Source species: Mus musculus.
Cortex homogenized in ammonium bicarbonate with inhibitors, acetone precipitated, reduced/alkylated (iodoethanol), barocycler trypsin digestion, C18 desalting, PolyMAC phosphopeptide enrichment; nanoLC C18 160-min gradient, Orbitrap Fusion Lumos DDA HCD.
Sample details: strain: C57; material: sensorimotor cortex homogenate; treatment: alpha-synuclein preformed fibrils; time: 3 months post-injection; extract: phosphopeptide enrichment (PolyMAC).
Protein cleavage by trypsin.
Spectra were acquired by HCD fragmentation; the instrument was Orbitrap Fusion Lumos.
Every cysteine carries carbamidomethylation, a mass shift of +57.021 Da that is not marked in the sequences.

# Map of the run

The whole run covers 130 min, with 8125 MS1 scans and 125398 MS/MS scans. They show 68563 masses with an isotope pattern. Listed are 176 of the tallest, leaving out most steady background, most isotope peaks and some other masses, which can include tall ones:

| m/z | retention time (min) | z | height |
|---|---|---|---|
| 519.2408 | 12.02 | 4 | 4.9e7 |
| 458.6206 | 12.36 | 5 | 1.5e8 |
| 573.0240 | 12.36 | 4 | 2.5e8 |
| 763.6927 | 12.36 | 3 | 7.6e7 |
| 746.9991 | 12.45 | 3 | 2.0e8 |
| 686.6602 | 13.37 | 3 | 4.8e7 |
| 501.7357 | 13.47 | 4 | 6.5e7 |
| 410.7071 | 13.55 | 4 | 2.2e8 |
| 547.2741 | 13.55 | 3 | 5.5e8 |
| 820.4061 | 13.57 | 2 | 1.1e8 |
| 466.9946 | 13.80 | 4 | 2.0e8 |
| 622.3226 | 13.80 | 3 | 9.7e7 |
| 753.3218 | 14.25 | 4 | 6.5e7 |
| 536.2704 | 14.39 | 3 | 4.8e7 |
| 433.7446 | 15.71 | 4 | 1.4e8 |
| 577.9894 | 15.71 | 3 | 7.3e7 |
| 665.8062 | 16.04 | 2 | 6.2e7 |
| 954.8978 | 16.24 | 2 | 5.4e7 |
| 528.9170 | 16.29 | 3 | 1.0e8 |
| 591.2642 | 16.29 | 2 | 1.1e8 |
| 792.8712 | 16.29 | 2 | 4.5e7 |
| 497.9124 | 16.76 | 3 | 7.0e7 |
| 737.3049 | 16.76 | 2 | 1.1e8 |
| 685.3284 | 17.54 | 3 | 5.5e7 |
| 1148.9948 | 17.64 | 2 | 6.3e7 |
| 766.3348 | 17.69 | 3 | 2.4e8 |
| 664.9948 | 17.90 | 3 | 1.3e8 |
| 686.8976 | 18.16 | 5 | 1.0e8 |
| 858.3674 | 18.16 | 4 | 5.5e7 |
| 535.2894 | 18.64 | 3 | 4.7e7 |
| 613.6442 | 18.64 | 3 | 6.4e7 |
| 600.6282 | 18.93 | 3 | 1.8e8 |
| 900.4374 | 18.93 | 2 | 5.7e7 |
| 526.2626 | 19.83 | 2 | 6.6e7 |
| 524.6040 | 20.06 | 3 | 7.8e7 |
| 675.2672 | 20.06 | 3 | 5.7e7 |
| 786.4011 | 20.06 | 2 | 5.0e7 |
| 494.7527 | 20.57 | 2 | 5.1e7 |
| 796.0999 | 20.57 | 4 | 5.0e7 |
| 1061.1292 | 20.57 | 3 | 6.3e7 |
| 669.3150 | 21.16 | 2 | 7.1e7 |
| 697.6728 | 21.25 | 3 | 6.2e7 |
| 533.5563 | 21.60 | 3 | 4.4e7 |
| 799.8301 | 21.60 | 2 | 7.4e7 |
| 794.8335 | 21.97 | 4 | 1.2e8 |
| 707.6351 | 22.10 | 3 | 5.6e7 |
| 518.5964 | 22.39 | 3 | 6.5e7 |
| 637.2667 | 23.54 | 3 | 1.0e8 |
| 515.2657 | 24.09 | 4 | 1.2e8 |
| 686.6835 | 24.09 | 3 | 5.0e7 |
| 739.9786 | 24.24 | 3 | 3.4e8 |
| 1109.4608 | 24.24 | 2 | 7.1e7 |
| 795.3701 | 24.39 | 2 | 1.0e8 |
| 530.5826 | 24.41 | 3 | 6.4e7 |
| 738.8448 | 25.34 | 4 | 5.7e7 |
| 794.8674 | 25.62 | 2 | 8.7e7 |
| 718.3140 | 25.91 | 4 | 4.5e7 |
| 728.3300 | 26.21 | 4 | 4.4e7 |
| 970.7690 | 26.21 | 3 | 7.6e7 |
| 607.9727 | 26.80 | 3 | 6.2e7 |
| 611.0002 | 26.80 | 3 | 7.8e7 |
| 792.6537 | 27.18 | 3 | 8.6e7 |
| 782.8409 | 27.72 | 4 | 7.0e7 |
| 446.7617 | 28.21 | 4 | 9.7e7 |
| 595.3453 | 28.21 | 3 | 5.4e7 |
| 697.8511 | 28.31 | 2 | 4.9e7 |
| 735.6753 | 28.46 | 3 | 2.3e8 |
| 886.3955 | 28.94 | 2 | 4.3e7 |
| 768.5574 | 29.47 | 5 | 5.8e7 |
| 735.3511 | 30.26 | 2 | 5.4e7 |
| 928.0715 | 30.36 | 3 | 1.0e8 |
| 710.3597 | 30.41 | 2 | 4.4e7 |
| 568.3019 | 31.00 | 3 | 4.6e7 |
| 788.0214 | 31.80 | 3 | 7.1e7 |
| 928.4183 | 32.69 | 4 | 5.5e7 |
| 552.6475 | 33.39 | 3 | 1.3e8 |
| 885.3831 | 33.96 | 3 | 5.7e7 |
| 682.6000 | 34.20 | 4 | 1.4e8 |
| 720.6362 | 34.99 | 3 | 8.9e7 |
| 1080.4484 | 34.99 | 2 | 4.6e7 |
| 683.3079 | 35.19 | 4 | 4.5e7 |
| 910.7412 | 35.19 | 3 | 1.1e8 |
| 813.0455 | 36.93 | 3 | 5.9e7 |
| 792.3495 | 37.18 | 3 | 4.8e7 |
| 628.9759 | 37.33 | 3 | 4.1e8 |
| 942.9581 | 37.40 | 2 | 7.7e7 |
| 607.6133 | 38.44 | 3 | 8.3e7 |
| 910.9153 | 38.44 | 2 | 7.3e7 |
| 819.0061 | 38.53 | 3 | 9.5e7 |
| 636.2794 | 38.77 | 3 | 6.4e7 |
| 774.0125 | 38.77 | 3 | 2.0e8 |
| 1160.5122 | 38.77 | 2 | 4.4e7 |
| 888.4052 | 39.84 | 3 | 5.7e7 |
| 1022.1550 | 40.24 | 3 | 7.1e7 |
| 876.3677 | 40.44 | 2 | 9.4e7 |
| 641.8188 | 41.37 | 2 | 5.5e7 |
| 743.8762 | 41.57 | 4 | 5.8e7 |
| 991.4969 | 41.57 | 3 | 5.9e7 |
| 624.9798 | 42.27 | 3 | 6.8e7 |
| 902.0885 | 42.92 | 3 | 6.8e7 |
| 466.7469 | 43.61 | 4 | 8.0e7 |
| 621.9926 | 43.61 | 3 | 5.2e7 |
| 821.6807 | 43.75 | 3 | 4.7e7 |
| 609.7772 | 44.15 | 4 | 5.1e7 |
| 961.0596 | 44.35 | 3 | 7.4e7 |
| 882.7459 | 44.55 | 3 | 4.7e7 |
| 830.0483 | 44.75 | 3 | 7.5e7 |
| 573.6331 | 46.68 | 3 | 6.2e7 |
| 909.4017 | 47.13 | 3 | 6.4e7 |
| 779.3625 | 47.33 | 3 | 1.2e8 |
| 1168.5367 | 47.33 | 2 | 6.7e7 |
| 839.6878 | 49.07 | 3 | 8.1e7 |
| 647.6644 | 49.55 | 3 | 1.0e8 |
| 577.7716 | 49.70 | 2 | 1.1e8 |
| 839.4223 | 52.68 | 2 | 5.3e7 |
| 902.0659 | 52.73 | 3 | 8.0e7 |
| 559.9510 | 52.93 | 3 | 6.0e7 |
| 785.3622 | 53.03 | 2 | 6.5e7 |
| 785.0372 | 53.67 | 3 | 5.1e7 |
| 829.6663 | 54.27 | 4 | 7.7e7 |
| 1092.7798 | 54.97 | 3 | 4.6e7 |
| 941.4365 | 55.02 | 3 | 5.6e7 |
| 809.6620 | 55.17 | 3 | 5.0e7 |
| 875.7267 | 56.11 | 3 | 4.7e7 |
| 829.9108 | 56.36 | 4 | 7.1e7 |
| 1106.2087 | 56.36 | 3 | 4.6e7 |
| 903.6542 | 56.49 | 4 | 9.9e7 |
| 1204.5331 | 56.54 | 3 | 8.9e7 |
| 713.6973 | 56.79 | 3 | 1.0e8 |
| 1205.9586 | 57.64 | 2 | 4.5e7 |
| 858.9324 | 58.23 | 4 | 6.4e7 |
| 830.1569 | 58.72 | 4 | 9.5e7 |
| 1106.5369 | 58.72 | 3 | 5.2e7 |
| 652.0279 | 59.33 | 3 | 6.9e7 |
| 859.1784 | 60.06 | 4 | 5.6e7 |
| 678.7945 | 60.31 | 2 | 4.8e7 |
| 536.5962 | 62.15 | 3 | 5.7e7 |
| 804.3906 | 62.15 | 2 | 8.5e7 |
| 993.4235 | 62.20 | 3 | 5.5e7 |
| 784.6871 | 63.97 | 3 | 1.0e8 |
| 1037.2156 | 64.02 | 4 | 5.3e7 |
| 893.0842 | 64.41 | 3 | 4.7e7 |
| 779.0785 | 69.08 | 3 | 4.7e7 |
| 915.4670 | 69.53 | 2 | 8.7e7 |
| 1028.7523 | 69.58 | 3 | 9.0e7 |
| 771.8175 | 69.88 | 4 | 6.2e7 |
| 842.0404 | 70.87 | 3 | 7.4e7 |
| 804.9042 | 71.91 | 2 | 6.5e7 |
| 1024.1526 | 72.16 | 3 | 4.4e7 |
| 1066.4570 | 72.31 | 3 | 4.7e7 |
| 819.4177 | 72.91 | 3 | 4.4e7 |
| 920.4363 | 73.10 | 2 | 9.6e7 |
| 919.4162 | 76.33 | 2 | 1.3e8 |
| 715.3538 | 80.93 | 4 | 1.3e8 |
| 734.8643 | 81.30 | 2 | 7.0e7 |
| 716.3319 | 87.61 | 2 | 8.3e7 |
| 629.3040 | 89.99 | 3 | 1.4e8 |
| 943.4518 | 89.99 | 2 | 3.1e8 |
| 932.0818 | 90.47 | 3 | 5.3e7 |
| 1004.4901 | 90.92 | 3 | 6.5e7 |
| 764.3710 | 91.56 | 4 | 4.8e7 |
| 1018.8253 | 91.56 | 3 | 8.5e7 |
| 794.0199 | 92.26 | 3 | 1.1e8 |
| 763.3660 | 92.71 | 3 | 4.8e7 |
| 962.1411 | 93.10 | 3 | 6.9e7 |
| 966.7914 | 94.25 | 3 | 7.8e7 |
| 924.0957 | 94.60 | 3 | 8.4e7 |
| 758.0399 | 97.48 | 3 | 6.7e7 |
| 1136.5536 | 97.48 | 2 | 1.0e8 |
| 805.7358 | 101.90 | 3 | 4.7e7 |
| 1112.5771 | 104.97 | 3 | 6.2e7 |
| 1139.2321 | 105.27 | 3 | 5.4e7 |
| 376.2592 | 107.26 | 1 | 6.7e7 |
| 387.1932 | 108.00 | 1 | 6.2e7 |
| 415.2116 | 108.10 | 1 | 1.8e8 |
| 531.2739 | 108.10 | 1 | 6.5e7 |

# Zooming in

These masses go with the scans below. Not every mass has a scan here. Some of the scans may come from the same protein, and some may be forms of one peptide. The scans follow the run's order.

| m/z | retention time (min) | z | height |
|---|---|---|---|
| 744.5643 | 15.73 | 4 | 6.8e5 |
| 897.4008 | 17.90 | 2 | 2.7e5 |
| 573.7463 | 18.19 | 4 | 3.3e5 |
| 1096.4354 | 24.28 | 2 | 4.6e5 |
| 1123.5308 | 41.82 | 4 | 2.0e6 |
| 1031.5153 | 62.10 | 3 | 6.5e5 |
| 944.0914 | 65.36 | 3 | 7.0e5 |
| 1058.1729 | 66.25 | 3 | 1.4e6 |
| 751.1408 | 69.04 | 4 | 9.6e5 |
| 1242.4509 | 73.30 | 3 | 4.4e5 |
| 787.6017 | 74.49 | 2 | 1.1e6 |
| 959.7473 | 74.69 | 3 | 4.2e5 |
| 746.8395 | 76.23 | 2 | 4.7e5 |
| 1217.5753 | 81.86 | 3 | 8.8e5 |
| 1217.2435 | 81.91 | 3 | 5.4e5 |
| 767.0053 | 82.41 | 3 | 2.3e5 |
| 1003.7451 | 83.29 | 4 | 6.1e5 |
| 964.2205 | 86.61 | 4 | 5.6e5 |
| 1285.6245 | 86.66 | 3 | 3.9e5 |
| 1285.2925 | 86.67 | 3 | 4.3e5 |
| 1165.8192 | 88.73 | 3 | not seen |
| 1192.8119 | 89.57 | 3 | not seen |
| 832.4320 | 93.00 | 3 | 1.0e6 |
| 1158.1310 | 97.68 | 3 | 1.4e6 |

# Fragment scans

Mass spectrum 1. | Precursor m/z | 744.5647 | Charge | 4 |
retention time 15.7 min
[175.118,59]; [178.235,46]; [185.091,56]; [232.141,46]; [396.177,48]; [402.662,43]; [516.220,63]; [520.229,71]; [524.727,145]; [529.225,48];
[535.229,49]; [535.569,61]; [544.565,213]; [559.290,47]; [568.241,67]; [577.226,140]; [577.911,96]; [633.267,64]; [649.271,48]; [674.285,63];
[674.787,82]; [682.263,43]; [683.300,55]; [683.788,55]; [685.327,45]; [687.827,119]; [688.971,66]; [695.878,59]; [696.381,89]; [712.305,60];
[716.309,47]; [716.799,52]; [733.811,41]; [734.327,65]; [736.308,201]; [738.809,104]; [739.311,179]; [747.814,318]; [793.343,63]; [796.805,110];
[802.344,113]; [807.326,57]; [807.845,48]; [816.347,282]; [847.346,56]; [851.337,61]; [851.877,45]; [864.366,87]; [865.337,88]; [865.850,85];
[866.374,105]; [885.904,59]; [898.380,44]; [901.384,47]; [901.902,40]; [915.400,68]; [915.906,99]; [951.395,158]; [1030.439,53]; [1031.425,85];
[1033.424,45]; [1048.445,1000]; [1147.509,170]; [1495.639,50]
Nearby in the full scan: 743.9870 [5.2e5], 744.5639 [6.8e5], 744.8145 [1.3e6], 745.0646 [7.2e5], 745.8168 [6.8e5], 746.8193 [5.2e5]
Identified fragments:
1048.445	y9
747.814	b14-H3PO4(2+)
816.347	b15-H3PO4(2+)
736.308	y6
1147.509	y10
951.395	y8
524.727	y9(2+)
577.226	b15(3+)
796.805	b14(2+)
915.906	b17-H3PO4(2+)+i
865.337	b15(2+)
864.366	y7
1031.425	y9-NH3
520.229	y4
915.400	b17-H3PO4(2+)
568.241	b11-H3PO4(2+)
734.327	b7-H3PO4
516.220	y9-NH3(2+)
175.118	y1
185.091	int(PS)
847.346	y7-NH3
683.300	b13-H3PO4(2+)
1030.439	y9-H2O
1495.639	y13-NH3
649.271	y5
529.225	int(PSQSE)
396.177	b8-H3PO4(2+)
232.141	y2
Ranked matches: {"AES(+79.97)GRNHGESQETEHVVPSQSECQGR": "85%", "AESGRNHGES(+79.97)QETEHVVPSQSECQGR": "10%"}
The fragments leave the site open.
From: Protein FAM13C (Fam13c, Q9DBR2)

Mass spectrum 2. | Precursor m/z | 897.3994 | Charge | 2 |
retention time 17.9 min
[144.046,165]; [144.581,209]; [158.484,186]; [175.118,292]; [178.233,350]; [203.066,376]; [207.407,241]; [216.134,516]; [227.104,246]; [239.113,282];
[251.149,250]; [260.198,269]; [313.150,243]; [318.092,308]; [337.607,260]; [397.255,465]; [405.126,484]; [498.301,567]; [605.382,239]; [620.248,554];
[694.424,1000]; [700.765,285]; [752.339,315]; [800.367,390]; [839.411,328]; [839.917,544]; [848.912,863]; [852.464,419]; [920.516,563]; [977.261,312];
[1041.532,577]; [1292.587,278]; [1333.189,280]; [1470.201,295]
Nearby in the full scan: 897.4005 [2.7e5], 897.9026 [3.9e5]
Identified fragments:
694.424	y6
498.301	y4
920.516	y8
620.248	b6
405.126	b4
397.255	y3
203.066	b2
318.092	b3
260.198	y2
Ranked matches: {"SDDSKSSS(+79.97)PEPVTHLK": "65%", "SDDSKS(+79.97)SSPEPVTHLK": "15%", "SDDSKSS(+79.97)SPEPVTHLK": "15%"}
The fragments leave the site open.
From: Rho GTPase-activating protein 1 (Arhgap1, Q5FWK3)

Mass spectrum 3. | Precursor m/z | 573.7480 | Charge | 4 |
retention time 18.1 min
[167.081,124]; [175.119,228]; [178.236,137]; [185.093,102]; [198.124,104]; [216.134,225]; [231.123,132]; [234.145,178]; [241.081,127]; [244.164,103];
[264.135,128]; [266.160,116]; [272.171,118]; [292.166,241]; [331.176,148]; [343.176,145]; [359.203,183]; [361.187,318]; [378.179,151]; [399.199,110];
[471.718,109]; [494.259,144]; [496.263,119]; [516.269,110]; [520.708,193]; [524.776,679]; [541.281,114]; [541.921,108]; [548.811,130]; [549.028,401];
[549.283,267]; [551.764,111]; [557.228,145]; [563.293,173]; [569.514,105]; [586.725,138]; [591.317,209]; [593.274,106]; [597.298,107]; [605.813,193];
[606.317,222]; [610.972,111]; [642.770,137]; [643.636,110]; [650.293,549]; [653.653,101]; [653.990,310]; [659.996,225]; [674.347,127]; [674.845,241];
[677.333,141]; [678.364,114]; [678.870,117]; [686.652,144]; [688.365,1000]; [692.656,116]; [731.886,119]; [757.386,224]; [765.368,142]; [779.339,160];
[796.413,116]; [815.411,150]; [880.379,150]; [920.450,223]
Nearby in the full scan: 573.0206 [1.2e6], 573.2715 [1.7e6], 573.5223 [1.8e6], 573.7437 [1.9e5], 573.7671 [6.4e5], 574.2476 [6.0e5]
Identified fragments:
650.293	y6
520.708	b8(2+)
779.339	y7
378.179	y3
880.379	y8
557.228	b5-H3PO4
642.770	b10(2+)
471.718	b8-H3PO4(2+)
593.274	y5
Ranked matches: {"RSS(+79.97)EDKQEMLQTEGSQCAK": "50%", "RS(+79.97)SEDKQEMLQTEGSQCAK": "40%"}
The fragments leave the site open.
From: V-type proton ATPase subunit H (Atp6v1h, Q8BVE3)

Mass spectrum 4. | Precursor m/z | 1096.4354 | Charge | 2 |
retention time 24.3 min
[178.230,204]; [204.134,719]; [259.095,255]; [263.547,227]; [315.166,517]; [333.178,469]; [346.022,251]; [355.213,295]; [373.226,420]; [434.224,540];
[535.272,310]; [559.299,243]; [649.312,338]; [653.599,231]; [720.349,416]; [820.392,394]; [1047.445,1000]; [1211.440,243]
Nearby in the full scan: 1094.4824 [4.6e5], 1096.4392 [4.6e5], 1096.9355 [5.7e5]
Identified fragments:
1047.445	prec-H3PO4(2+)
204.134	y2
434.224	y4
315.166	y3-H2O
333.178	y3
373.226	b3
720.349	y7
649.312	y6
535.272	y5
355.213	b3-H2O
559.299	b5
Ranked matches: {"KMLGEDS(+79.97)DEEEEANTTEGK": "90%"}
From: Solute carrier family 4 (anion exchanger), member 1, adaptor protein (Slc4a1ap, E9PX68)

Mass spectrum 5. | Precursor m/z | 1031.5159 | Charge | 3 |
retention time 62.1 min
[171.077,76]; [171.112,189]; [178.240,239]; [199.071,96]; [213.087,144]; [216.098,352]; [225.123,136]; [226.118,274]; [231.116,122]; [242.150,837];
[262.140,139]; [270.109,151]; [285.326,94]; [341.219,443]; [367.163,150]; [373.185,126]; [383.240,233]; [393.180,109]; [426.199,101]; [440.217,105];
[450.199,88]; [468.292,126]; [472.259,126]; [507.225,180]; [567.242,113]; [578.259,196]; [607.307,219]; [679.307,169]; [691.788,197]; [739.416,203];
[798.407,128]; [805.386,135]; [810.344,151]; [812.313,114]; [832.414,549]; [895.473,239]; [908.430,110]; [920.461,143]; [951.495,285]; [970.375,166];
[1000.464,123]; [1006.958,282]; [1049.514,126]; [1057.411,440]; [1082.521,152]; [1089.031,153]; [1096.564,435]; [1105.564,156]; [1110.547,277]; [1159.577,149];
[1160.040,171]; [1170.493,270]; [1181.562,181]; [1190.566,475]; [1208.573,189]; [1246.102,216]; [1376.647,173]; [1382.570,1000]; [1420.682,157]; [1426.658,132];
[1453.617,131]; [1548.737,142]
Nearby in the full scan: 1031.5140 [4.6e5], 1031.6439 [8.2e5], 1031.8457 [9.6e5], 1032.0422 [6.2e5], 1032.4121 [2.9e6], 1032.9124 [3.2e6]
Identified fragments:
242.150	b2
832.414	y9
1190.566	y23(2+)
341.219	b3
216.098	int(AGS)
607.307	y7
1246.102	y24-NH3(2+)
1181.562	y23-H2O(2+)
1376.647	y26(2+)
225.123	b2-NH3
472.259	b4
Ranked matches: {"LQVMIQPSEDIVRPENGPEQPQAGSSASK": "60%"}
From: Sodium- and chloride-dependent GABA transporter 1 (Slc6a1, P31648), if the peptide is right

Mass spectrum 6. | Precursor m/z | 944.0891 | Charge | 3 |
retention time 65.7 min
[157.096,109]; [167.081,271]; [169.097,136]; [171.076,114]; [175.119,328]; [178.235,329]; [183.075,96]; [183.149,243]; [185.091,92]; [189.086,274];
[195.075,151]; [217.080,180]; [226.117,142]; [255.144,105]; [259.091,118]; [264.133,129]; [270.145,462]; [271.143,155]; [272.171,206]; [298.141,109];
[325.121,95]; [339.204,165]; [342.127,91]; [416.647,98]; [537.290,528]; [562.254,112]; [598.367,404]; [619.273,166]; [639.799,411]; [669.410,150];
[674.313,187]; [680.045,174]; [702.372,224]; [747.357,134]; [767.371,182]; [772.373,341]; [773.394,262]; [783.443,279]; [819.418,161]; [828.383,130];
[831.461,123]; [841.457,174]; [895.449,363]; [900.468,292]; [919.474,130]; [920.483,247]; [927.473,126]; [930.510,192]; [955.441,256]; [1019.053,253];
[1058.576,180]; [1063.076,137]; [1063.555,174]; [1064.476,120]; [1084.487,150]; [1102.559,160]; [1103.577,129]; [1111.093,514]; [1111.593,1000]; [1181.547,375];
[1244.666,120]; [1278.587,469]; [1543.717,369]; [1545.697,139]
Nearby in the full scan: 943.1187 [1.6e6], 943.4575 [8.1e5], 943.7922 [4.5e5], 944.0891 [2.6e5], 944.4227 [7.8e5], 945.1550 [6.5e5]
Identified fragments:
537.290	y5
1278.587	y12
270.145	b3-H2O
639.799	y12(2+)
1181.547	y11
1543.717	y15-H3PO4
772.373	y15-H3PO4(2+)
175.119	y1
189.086	b2
955.441	y9
674.313	y13-H3PO4(2+)
767.371	y7
1084.487	y10
171.076	b2-H2O
Ranked matches: {"TSVLGSSEDAIEPVS(+79.97)PPEGMTEPGHAR": "90%"}
From: Nuclear receptor corepressor 2 (Ncor2, Q9WU42)

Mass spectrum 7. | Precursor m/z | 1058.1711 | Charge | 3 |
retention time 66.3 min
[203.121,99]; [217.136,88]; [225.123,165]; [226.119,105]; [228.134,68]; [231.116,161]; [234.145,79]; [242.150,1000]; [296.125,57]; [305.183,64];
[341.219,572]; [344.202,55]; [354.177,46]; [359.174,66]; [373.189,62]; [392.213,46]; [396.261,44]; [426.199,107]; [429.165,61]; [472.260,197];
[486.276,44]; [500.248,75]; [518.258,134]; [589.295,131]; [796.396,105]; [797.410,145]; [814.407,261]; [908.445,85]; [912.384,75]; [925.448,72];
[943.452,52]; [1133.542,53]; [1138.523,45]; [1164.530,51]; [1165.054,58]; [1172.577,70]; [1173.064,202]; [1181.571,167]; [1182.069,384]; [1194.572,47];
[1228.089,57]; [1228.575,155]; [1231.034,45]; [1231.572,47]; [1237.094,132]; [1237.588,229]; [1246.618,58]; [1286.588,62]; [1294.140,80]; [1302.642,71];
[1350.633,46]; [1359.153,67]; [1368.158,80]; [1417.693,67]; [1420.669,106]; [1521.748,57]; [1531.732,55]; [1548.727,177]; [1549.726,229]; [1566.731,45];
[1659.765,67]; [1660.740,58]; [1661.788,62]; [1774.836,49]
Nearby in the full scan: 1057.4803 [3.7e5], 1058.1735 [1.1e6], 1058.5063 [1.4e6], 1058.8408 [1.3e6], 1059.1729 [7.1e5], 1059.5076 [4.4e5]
Identified fragments:
242.150	b2
341.219	b3
1182.069	y23-H3PO4(2+)+i
814.407	y9-H3PO4
472.260	b4
1181.571	y23-H3PO4(2+)
225.123	b2-NH3
231.116	int(VM)
518.258	y6-H3PO4
589.295	y7-H3PO4
226.119	int(QP)
203.121	int(VM-CO)
234.145	y2
912.384	y9
228.134	int(QV)
359.174	int(QVM)
305.183	y3
373.189	int(MIQ)
429.165	int(PSED)
344.202	int(VMI)
392.213	y4
354.177	int(QPQ)
1138.523	y21(2+)
Ranked matches: {"LQVMIQPSEDIVRPENGPEQPQAGS(+79.97)SASK": "80%", "LQVMIQPSEDIVRPENGPEQPQAGSS(+79.97)ASK": "10%"}
The fragments leave the site open.
From: Sodium- and chloride-dependent GABA transporter 1 (Slc6a1, P31648)

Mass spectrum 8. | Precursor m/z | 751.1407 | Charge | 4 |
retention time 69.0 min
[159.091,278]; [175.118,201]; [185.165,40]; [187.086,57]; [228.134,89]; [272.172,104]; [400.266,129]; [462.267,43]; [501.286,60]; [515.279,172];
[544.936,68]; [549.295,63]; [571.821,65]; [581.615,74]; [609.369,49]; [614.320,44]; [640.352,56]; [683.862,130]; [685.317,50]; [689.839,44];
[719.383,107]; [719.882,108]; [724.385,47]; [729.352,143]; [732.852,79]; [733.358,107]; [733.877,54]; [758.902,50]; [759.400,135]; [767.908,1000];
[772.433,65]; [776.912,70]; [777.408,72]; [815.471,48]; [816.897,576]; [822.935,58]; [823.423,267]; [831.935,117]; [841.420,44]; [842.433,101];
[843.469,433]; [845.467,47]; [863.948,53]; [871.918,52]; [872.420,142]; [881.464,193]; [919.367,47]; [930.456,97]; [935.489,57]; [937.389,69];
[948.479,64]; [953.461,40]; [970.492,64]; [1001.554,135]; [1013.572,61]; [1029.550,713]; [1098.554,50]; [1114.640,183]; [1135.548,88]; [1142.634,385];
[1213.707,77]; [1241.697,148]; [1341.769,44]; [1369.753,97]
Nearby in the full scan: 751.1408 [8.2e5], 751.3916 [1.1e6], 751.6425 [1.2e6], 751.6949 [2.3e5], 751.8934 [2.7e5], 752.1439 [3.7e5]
Identified fragments:
767.908	y16-H3PO4(2+)
1029.550	b8
816.897	y16(2+)
843.469	b7
1142.634	b9
159.091	immonium W
175.118	y1
881.464	y18-H3PO4(2+)
1114.640	a9
515.279	b8(2+)
1241.697	b10
872.420	y17-NH3(2+)
1001.554	a8
683.862	y14-H3PO4(2+)
400.266	y3
831.935	y17-H3PO4(2+)
719.882	y15-H3PO4(2+)+i
733.358	y14(2+)+i
719.383	y15-H3PO4(2+)
930.456	y18(2+)
1369.753	b11
228.134	int(VQ)
732.852	y14(2+)
1213.707	a10
544.936	y16(3+)
571.821	b9(2+)
772.433	b6
948.479	y8
640.352	y13-H3PO4(2+)
871.918	y17-H2O(2+)
609.369	b5
815.471	a7
1341.769	a11
841.420	y23(3+)
Ranked matches: {"LIRPEYAWIVQPASGAVSDRPGAS(+79.97)PKR": "85%", "LIRPEYAWIVQPASGAVS(+79.97)DRPGASPKR": "10%"}
The fragments leave the site open.
From: Nuclear pore complex protein Nup160 (Nup160, Q9Z0W3)

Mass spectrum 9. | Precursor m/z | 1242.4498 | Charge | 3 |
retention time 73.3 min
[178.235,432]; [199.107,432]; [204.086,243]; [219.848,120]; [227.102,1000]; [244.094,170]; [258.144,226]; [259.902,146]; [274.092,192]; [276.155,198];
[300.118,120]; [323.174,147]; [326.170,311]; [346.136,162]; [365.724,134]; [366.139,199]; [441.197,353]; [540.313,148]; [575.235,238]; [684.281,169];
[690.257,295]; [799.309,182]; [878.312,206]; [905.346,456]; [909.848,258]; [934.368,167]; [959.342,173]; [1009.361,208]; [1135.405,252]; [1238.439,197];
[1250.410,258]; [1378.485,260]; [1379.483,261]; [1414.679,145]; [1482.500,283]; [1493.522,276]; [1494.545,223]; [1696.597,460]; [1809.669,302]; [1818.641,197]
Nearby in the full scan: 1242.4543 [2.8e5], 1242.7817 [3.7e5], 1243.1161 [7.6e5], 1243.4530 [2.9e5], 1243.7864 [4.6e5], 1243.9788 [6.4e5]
Identified fragments:
227.102	int(PE)
1696.597	b15
905.346	b16(2+)
199.107	int(PE-CO)
441.197	int(PEVD)
326.170	int(DLP)
1809.669	b16
690.257	y6-H3PO4
1482.500	b13
1493.522	y14-H3PO4
1379.483	y13-H3PO4+i
1378.485	y13-H3PO4
909.848	y17-H3PO4(2+)
1250.410	y11-H3PO4
1135.405	y10-H3PO4
575.235	y5-H3PO4
258.144	y2-H2O
1009.361	b8
878.312	b7
276.155	y2
1238.439	b11
244.094	int(QD)
346.136	b3-H2O
Ranked matches: {"FSEMMDHMGGDEDVDLPEVDGADDDSQDS(+79.97)DDEK": "90%"}
From: Prostaglandin E synthase 3 (Ptges3, Q9R0Q7)

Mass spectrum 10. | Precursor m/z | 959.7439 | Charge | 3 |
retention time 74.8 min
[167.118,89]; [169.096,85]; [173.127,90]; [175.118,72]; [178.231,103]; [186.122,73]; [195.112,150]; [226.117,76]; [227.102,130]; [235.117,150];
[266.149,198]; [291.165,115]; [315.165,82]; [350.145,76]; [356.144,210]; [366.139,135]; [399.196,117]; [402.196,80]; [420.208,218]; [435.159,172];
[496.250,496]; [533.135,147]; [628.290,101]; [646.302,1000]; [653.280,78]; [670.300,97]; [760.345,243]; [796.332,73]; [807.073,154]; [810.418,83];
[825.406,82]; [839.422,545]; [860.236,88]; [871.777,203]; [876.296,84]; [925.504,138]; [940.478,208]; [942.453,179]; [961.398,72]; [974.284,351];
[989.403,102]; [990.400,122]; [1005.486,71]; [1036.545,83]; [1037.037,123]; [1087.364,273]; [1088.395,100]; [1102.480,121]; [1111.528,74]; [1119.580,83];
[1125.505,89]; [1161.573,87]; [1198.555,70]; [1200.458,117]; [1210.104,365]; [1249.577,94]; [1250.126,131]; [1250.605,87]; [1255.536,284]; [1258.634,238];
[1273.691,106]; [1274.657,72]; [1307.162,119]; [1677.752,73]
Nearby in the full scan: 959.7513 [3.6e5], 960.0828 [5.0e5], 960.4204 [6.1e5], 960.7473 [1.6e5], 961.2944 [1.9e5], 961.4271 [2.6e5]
Identified fragments:
496.250	y4
974.284	b8
1255.536	y11
1087.364	b9
435.159	b4-H3PO4
533.135	b4
366.139	b3
1102.480	b10-H3PO4
399.196	y3
1200.458	b10
860.236	b7
825.406	y7
315.165	int(KGE)
350.145	int(PHD)
1677.752	y14
Ranked matches: {"(+42.01)-GEHS(+79.97)PDDNIIFFKGEEDDLTPHDK": "90%"}
From: Metal regulatory transcription factor 1 (Mtf1, Q07243)

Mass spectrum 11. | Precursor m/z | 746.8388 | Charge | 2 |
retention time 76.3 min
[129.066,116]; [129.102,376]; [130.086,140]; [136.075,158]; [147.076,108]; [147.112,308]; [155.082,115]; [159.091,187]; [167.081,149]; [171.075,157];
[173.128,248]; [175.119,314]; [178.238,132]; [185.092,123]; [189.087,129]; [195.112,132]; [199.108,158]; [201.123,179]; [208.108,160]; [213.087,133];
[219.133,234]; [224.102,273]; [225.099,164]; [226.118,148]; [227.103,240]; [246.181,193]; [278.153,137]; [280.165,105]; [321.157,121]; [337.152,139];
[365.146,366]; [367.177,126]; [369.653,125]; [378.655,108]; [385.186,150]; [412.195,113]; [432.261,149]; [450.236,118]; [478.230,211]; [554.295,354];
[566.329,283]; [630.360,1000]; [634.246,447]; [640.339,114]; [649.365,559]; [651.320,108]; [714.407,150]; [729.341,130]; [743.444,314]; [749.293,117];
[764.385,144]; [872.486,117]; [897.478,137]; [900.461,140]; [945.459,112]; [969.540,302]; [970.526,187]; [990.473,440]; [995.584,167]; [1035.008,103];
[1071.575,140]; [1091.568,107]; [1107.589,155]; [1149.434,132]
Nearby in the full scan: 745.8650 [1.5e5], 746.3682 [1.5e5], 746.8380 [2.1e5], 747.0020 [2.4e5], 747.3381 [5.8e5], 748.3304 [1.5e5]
Identified fragments:
630.360	y5
129.102	y1-H2O
743.444	y6
147.112	y1
969.540	y8
246.181	y2
159.091	immonium W
385.186	int(PTW)
432.261	y3
130.086	y1-NH3
367.177	int(PTW-H2O)
872.486	y7
Ranked matches: {"(-17.03)-QGTSS(+79.97)PELPTWVK": "80%", "(-17.03)-QGTS(+79.97)SPELPTWVK": "15%"}
The fragments leave the site open.
From: Paralemmin-3 (Palm3, A2TJV2)

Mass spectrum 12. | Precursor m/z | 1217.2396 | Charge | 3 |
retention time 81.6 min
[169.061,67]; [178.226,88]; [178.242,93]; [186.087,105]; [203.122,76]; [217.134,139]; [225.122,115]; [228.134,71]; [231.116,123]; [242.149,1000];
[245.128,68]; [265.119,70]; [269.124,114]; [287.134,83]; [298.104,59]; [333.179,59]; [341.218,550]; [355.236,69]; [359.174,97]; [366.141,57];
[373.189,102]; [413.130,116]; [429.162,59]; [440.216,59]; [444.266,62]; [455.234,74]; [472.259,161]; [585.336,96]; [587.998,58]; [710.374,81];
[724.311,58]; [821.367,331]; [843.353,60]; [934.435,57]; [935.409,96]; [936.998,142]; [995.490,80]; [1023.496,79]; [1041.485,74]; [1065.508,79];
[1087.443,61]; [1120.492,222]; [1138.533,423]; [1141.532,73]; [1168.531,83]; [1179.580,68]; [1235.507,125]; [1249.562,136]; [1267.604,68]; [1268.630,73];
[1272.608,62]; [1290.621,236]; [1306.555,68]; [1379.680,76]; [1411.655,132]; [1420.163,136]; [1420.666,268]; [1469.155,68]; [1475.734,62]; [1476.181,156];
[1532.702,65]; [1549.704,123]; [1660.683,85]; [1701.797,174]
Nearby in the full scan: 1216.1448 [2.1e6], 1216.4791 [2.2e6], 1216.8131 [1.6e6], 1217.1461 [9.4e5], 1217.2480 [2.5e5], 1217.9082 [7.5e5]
Identified fragments:
242.149	b2
341.218	b3
1420.666	y27-H3PO4(2+)+i
1290.621	y13-H3PO4
1701.797	y17-H3PO4
472.259	b4
1420.163	y27-H3PO4(2+)
225.122	b2-NH3
373.189	int(MIQ)
359.174	int(QVM)
585.336	b5
710.374	y6
1065.508	y11-H3PO4
455.234	b4-NH3
1469.155	y27(2+)
444.266	a4
429.162	int(PSED)
Ranked matches: {"LQVMIQPSEDIVRPEN(+0.98)GPEQPQAGS(+79.97)SASKEAYI": "85%"}
From: Sodium- and chloride-dependent GABA transporter 1 (Slc6a1, P31648)

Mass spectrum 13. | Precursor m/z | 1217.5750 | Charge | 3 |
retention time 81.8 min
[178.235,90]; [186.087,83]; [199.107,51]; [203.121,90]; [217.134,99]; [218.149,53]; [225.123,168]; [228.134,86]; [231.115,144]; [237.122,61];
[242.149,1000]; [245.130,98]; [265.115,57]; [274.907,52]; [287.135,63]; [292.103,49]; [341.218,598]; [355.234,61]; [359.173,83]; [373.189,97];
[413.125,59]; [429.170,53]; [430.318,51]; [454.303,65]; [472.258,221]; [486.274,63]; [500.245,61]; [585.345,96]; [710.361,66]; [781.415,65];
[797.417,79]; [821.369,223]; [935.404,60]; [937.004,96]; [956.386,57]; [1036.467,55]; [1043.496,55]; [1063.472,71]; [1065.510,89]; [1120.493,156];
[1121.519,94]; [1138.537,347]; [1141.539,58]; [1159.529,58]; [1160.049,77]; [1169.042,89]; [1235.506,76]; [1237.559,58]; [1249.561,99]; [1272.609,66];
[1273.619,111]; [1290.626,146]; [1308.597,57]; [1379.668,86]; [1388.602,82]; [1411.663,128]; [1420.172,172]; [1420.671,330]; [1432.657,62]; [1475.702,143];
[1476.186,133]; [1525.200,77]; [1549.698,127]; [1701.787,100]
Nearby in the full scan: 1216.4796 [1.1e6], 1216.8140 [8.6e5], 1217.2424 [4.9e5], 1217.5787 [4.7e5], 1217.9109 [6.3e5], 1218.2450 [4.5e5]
Identified fragments:
242.149	b2
341.218	b3
1420.671	y27-H3PO4(2+)+i
472.258	b4
1420.172	y27-H3PO4(2+)
225.123	b2-NH3
1290.626	y13-H3PO4
1701.787	y17-H3PO4
373.189	int(MIQ)
585.345	b5
1065.510	y11-H3PO4
359.173	int(QVM)
1388.602	y13
710.361	y6
781.415	y7
1141.539	b10
Ranked matches: {"LQVMIQPSEDIVRPEN(+0.98)GPEQPQAGS(+79.97)SASKEAYI picked at isotope +1": "85%"}
From: Sodium- and chloride-dependent GABA transporter 1 (Slc6a1, P31648)

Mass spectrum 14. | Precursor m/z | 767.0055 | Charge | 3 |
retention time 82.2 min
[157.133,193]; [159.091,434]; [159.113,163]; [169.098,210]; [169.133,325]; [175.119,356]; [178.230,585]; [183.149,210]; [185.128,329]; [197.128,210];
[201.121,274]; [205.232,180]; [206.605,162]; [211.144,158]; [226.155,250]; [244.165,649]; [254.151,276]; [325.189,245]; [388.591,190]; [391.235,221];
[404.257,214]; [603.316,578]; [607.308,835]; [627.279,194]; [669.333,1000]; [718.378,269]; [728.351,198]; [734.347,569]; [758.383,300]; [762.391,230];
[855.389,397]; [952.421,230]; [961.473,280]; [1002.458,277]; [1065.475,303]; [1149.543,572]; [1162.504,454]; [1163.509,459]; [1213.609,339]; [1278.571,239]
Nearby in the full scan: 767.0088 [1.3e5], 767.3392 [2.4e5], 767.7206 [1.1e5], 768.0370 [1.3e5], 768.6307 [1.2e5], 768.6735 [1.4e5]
Identified fragments:
244.165	y2
603.316	y5
734.347	y6
1163.509	y10+i
1162.504	y10
159.091	immonium W
185.128	b2
1065.475	y9
254.151	b3-H3PO4
226.155	y2-H2O
391.235	y3
157.133	a2
Ranked matches: {"LAS(+79.97)IDEKNWPSDEMPDFPK": "90%"}
From: Rho GTPase-activating protein 1 (Arhgap1, Q5FWK3)

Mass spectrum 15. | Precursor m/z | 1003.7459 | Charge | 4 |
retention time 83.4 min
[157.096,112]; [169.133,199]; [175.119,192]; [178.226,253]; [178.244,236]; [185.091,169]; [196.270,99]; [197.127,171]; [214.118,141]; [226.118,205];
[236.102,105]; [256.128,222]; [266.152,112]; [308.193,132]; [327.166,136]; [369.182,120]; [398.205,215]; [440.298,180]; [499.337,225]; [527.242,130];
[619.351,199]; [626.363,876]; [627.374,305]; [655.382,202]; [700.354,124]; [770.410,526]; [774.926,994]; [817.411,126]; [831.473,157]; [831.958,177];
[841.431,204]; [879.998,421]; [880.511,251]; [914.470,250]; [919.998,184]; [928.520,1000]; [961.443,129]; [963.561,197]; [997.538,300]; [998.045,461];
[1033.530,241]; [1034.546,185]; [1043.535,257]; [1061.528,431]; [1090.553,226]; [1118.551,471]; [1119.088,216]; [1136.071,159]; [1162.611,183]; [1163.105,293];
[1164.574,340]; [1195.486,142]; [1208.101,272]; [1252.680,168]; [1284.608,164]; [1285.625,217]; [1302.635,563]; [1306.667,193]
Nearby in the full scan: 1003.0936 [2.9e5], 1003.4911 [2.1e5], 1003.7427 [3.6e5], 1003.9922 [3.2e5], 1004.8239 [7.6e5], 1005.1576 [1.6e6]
Identified fragments:
928.520	y18(2+)
774.926	y15(2+)
626.363	y12(2+)
1302.635	b13
770.410	b7
1118.551	b11
1061.528	b10
879.998	y17(2+)
1164.574	y23-H3PO4(2+)
1208.101	y24-H3PO4(2+)
1043.535	b10-H2O
914.470	b9
1285.625	y38(3+)
398.205	int(PVSGG)
841.431	b18-H2O(2+)
655.382	b6
619.351	y18(3+)
169.133	int(PV-CO)
175.119	y1
919.998	y18-NH3(2+)
440.298	b4
197.127	int(PV)
185.091	int(PS)
1284.608	b13-H2O
1136.071	y22-H3PO4(2+)
831.473	y16(2+)
527.242	int(PVSGGE)
700.354	b14(2+)
157.096	int(PS-CO)
Ranked matches: {"RGLLSQN(+0.98)GSFGPSPVSGGECS(+79.97)PPLPAEPPGRPLSATLSR picked at isotope +1": "90%"}
From: Transport and Golgi organization protein 1 homolog (Mia3, Q8BI84)

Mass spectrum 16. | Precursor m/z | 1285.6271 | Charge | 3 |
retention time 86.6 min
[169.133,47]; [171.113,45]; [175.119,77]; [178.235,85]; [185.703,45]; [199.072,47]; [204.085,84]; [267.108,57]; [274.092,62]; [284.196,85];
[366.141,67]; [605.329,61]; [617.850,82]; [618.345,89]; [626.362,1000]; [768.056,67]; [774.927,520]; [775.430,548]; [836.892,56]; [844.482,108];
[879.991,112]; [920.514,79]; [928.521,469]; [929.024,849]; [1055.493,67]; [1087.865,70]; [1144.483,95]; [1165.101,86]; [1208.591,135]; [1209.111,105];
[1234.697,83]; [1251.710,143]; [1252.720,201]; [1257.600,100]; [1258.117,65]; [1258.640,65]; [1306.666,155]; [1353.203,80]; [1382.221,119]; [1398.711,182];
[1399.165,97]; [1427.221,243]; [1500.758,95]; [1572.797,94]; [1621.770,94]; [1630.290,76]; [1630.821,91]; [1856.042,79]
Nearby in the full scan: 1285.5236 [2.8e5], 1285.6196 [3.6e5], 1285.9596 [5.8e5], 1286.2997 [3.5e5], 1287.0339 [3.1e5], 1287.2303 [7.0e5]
Identified fragments:
626.362	y12(2+)
929.024	y18(2+)+i
775.430	y15(2+)+i
774.927	y15(2+)
928.521	y18(2+)
1252.720	y12+i
1306.666	y26-NH3(2+)
1251.710	y12
1208.591	y24-NH3(2+)
879.991	y17(2+)
844.482	y8
1165.101	y23-NH3(2+)
284.196	b3
1234.697	y12-NH3
617.850	y12-NH3(2+)
1856.042	y18
175.119	y1
1258.117	y25-NH3(2+)
605.329	int(PPLPAE)
171.113	b2
Ranked matches: {"GLLSQNGSFGPS(+79.97)PVSGGECSPPLPAEPPGRPLSATLSR picked at isotope +1": "20%", "GLLSQNGSFGPSPVSGGECS(+79.97)PPLPAEPPGRPLSATLSR picked at isotope +1": "20%", "GLLSQNGSFGPSPVS(+79.97)GGECSPPLPAEPPGRPLSATLSR picked at isotope +1": "5%", "GLLSQNGS(+79.97)FGPSPVSGGECSPPLPAEPPGRPLSATLSR picked at isotope +1": "5%"}
The fragments leave the site open.
From: Transport and Golgi organization protein 1 homolog (Mia3, Q8BI84), if the peptide is right

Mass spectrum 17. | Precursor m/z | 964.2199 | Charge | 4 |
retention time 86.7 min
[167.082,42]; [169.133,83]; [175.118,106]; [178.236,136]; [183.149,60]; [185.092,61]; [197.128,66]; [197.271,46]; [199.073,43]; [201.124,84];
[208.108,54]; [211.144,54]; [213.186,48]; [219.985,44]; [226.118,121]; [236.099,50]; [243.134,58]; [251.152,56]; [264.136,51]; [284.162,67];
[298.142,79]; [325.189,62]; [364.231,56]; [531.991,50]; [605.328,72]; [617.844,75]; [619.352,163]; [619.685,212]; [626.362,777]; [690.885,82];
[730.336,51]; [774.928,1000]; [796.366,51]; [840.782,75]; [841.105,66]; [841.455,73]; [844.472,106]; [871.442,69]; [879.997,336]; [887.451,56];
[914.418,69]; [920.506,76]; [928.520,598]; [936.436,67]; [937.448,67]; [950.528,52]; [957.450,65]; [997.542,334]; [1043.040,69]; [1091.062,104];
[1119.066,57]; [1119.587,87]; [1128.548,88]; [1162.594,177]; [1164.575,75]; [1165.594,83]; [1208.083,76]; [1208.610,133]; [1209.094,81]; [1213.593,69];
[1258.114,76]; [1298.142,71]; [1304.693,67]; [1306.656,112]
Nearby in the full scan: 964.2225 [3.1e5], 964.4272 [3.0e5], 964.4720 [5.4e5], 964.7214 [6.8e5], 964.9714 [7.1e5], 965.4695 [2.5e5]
Identified fragments:
774.928	y15(2+)
626.362	y12(2+)
928.520	y18(2+)
879.997	y17(2+)
619.685	y18(3+)+i
619.352	y18(3+)
175.118	y1
201.124	int(LS)
169.133	int(PV-CO)
690.885	y13(2+)
298.142	int(PAE)
617.844	y12-NH3(2+)
605.328	int(PPLPAE)
1043.040	y20-H3PO4(2+)
284.162	int(SPV)
197.128	int(PV)
185.092	int(PS)
183.149	int(PL-CO)
211.144	int(PL)
167.082	int(PS-H2O)
Ranked matches: {"GLLSQNGSFGPSPVSGGECS(+79.97)PPLPAEPPGRPLSATLSR": "50%"}
From: Transport and Golgi organization protein 1 homolog (Mia3, Q8BI84), if the peptide is right

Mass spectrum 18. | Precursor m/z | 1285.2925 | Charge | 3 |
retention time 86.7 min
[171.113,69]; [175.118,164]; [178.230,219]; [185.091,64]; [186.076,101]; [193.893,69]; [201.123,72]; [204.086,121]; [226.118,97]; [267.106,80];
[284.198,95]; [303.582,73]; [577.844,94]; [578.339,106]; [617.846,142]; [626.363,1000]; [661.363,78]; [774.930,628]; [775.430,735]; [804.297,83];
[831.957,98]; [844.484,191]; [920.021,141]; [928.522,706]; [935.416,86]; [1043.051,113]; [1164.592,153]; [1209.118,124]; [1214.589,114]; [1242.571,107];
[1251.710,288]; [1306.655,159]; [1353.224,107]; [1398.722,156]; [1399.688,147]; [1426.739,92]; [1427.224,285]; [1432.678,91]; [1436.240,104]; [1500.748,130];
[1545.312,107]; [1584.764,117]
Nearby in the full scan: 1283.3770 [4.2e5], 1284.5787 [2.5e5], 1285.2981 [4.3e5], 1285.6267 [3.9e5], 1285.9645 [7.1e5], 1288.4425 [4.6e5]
Identified fragments:
626.363	y12(2+)
775.430	y15(2+)+i
928.522	y18(2+)
774.930	y15(2+)
1251.710	y12
844.484	y8
175.118	y1
1306.655	y25(2+)
1164.592	y23-H3PO4(2+)
617.846	y12-NH3(2+)
920.021	y18-NH3(2+)
1043.051	y20-H3PO4(2+)
284.198	b3
577.844	y11(2+)
1426.739	y29-H3PO4(2+)
201.123	int(LS)
171.113	b2
185.091	int(PS)
Ranked matches: {"GLLSQNGSFGPSPVSGGECS(+79.97)PPLPAEPPGRPLSATLSR": "90%"}
From: Transport and Golgi organization protein 1 homolog (Mia3, Q8BI84)

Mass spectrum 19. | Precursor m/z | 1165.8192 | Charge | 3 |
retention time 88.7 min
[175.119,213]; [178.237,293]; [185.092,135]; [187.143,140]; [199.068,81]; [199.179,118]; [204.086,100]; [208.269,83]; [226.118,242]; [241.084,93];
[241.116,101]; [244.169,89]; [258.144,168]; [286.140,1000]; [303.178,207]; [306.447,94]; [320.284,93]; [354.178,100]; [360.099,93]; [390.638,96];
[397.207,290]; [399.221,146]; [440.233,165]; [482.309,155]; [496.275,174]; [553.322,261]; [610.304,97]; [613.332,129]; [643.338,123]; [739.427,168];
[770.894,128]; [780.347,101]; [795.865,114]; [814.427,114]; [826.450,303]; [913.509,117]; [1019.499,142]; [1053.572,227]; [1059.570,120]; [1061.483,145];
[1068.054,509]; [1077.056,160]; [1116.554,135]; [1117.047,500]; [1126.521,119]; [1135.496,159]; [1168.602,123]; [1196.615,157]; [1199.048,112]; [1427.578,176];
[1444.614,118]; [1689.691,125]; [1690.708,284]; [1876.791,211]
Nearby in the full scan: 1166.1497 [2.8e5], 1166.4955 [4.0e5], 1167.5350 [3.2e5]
Identified fragments:
286.140	b3
826.450	y7
1690.708	y29(2+)
553.322	y4
1053.572	y9
175.119	y1
303.178	y2
258.144	a3
739.427	y6
440.233	y3
399.221	b4
1168.602	y10
Ranked matches: {"DGLLLDEDEEEEEAAES(+79.97)EEDDNLSSVLHQR": "90%"}
From: ATP-binding cassette sub-family C member 8 (Abcc8, B2RUS7)

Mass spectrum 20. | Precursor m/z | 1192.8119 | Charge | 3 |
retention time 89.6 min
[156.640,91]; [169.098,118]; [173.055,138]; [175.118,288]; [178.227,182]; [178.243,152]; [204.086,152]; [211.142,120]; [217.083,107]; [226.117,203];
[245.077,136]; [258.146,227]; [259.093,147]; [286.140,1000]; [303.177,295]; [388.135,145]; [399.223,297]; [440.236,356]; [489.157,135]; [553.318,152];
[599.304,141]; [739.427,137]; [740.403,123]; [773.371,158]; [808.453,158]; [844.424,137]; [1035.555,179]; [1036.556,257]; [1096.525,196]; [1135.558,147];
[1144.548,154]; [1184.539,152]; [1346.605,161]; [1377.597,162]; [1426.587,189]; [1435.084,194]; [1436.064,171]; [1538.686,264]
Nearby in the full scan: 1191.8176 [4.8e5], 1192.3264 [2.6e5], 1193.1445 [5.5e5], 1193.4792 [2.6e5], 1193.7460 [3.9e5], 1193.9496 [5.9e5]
Identified fragments:
286.140	b3
440.236	y3
399.223	b4
303.177	y2
175.118	y1
258.146	a3
553.318	y4
259.093	int(EE)
388.135	int(EEE)
173.055	b2
245.077	int(DE)
217.083	int(DE-CO)
Ranked matches: {"DGLLLDEDEEEEEAAES(+79.97)EEDDNLS(+79.97)SVLHQR picked at isotope +1": "70%", "DGLLLDEDEEEEEAAES(+79.97)EEDDNLSS(+79.97)VLHQR picked at isotope +1": "15%"}
The fragments leave the site open.
From: ATP-binding cassette sub-family C member 8 (Abcc8, B2RUS7)

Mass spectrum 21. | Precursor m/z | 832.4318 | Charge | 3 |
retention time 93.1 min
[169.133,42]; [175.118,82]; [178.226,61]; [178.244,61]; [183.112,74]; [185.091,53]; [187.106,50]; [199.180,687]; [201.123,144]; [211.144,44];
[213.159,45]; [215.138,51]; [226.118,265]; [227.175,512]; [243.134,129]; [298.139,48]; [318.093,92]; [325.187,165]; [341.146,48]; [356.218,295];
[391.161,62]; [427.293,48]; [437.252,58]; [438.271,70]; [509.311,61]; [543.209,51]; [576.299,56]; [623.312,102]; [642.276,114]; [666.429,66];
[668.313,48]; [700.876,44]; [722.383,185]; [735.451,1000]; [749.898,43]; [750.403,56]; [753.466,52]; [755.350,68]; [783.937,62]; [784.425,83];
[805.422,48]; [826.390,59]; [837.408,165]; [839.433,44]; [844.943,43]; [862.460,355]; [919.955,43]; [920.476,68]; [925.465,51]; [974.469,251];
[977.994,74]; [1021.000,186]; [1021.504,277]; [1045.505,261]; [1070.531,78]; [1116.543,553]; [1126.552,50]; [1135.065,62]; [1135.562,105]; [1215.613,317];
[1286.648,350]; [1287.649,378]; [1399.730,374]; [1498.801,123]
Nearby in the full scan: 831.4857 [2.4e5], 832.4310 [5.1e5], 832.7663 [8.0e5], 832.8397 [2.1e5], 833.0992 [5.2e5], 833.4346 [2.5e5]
Identified fragments:
199.180	a2
1116.543	y10
227.175	b2
1287.649	y12+i
1399.730	y13
862.460	y16(2+)
1286.648	y12
1215.613	y11
356.218	b3
1021.504	b20-NH3(2+)
226.118	int(PQ)
1045.505	y9
974.469	y8
1021.000	y19(2+)
722.383	y6
325.187	int(PQV)
837.408	y7
243.134	int(LE)
1498.801	y14
1135.562	y21(2+)+i
623.312	y5
318.093	int(SDD)
175.118	y1
1070.531	y20(2+)
438.271	int(PQVL)
1135.065	y21(2+)
509.311	int(PQVLA)
437.252	y3
750.403	y14(2+)+i
215.138	int(LE-CO)
1126.552	y21-NH3(2+)
187.106	int(VS)
341.146	int(DPQ)
805.422	y15-NH3(2+)
213.159	int(VL)
749.898	y14(2+)
Ranked matches: {"LLEVSDDPQVLAVAAHDVGEYVR": "99%"}
From: V-type proton ATPase subunit H (Atp6v1h, Q8BVE3)

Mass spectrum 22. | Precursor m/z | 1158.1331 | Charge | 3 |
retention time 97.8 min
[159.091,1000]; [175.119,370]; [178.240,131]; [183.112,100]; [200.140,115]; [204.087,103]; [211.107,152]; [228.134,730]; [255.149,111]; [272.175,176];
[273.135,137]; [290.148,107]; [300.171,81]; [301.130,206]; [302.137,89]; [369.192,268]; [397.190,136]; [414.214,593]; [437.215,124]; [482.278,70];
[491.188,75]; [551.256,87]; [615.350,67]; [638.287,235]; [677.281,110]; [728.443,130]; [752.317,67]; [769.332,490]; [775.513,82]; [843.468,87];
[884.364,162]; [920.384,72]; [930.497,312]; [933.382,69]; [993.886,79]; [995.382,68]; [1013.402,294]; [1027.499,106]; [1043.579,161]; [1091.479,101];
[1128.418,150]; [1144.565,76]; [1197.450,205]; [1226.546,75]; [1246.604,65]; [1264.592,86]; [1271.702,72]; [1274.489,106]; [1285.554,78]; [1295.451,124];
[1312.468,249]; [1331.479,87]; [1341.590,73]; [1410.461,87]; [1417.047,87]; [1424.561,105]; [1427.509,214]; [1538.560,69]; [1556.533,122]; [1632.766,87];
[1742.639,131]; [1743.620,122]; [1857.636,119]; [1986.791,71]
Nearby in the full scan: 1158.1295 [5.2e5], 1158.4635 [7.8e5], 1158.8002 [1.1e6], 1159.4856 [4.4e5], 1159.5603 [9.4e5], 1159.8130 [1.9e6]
Identified fragments:
159.091	immonium W
228.134	b2
414.214	b3
769.332	y6
175.119	y1
1013.402	y8
1312.468	y11-H3PO4
638.287	y5
1427.509	y12-H3PO4
301.130	int(NW)
1197.450	y10-H3PO4
272.175	int(WL-CO)
884.364	y7
211.107	b2-NH3
1128.418	y9
273.135	int(NW-CO)
397.190	b3-NH3
1742.639	y14-H3PO4
437.215	y3
1556.533	y13-H3PO4
1857.636	y15-H3PO4
200.140	a2
290.148	y2
1424.561	y23-H3PO4(2+)
302.137	int(SVD)
551.256	y4
1410.461	y11
1632.766	b13
300.171	int(WL)
491.188	int(DFNN)
995.382	y8-H2O
752.317	y6-NH3
Ranked matches: {"LNWLSVDFNNWKDWEDDS(+79.97)DEDMSNFDR": "99%"}
From: Prostaglandin E synthase 3 (Ptges3, Q9R0Q7)

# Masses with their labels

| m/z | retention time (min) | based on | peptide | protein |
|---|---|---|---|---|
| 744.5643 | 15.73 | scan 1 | AES(+79.97)GRNHGESQETEHVVPSQSECQGR (site uncertain) | Fam13c |
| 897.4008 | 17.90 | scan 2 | SDDSKSSS(+79.97)PEPVTHLK (site uncertain) | Arhgap1 |
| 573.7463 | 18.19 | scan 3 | RSS(+79.97)EDKQEMLQTEGSQCAK (site uncertain) | Atp6v1h |
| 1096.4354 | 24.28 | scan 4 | KMLGEDS(+79.97)DEEEEANTTEGK | Slc4a1ap |
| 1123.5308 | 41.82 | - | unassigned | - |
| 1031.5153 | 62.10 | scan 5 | LQVMIQPSEDIVRPENGPEQPQAGSSASK (uncertain) | Slc6a1, if the peptide is right |
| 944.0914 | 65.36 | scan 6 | TSVLGSSEDAIEPVS(+79.97)PPEGMTEPGHAR | Ncor2 |
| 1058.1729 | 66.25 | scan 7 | LQVMIQPSEDIVRPENGPEQPQAGS(+79.97)SASK (site uncertain) | Slc6a1 |
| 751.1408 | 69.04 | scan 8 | LIRPEYAWIVQPASGAVSDRPGAS(+79.97)PKR (site uncertain) | Nup160 |
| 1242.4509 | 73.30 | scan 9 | FSEMMDHMGGDEDVDLPEVDGADDDSQDS(+79.97)DDEK | Ptges3 |
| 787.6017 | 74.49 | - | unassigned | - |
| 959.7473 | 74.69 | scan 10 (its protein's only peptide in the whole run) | (+42.01)-GEHS(+79.97)PDDNIIFFKGEEDDLTPHDK | Mtf1 (rests on one peptide) |
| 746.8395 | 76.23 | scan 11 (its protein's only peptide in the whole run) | (-17.03)-QGTSS(+79.97)PELPTWVK (site uncertain) | Palm3 (rests on one peptide) |
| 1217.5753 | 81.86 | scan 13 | LQVMIQPSEDIVRPEN(+0.98)GPEQPQAGS(+79.97)SASKEAYI picked at isotope +1 | Slc6a1 |
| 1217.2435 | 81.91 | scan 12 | LQVMIQPSEDIVRPEN(+0.98)GPEQPQAGS(+79.97)SASKEAYI | Slc6a1 |
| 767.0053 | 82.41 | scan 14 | LAS(+79.97)IDEKNWPSDEMPDFPK | Arhgap1 |
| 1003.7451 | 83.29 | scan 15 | RGLLSQN(+0.98)GSFGPSPVSGGECS(+79.97)PPLPAEPPGRPLSATLSR picked at isotope +1 | Mia3 |
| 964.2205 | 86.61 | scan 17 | GLLSQNGSFGPSPVSGGECS(+79.97)PPLPAEPPGRPLSATLSR (only a guess) | Mia3, if the peptide is right |
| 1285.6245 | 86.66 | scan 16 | GLLSQNGSFGPS(+79.97)PVSGGECSPPLPAEPPGRPLSATLSR picked at isotope +1 (only a guess) | Mia3, if the peptide is right |
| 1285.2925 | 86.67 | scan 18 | GLLSQNGSFGPSPVSGGECS(+79.97)PPLPAEPPGRPLSATLSR | Mia3 |
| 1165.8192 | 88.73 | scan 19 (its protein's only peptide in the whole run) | DGLLLDEDEEEEEAAES(+79.97)EEDDNLSSVLHQR | Abcc8 (rests on one peptide) |
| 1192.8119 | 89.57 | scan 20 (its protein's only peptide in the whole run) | DGLLLDEDEEEEEAAES(+79.97)EEDDNLS(+79.97)SVLHQR picked at isotope +1 (site uncertain) | Abcc8 (rests on one peptide) |
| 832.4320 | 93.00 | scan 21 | LLEVSDDPQVLAVAAHDVGEYVR | Atp6v1h |
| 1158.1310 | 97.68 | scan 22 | LNWLSVDFNNWKDWEDDS(+79.97)DEDMSNFDR | Ptges3 |

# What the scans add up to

- Scans 2 and 14: 2 peptides of Rho GTPase-activating protein 1 (Arhgap1, Q5FWK3). These scans cover residues 25-59 of its 439 residues.
- Scans 3 and 21: 2 peptides of V-type proton ATPase subunit H (Atp6v1h, Q8BVE3). These scans cover residues 57-75 and 397-419 of its 483 residues.
- Scans 7, 12 and 13: 2 peptides of Sodium- and chloride-dependent GABA transporter 1 (Slc6a1, P31648). These scans cover residues 567-599 of its 599 residues. Scan 5 may belong here too.
- Scans 9 and 22: 2 peptides of Prostaglandin E synthase 3 (Ptges3, Q9R0Q7). These scans cover residues 96-155 of its 160 residues.
- Scans 15 and 18: 2 peptides of Transport and Golgi organization protein 1 homolog (Mia3, Q8BI84). These scans cover residues 1685-1723 of its 1930 residues. Scans 16 and 17 may belong here too.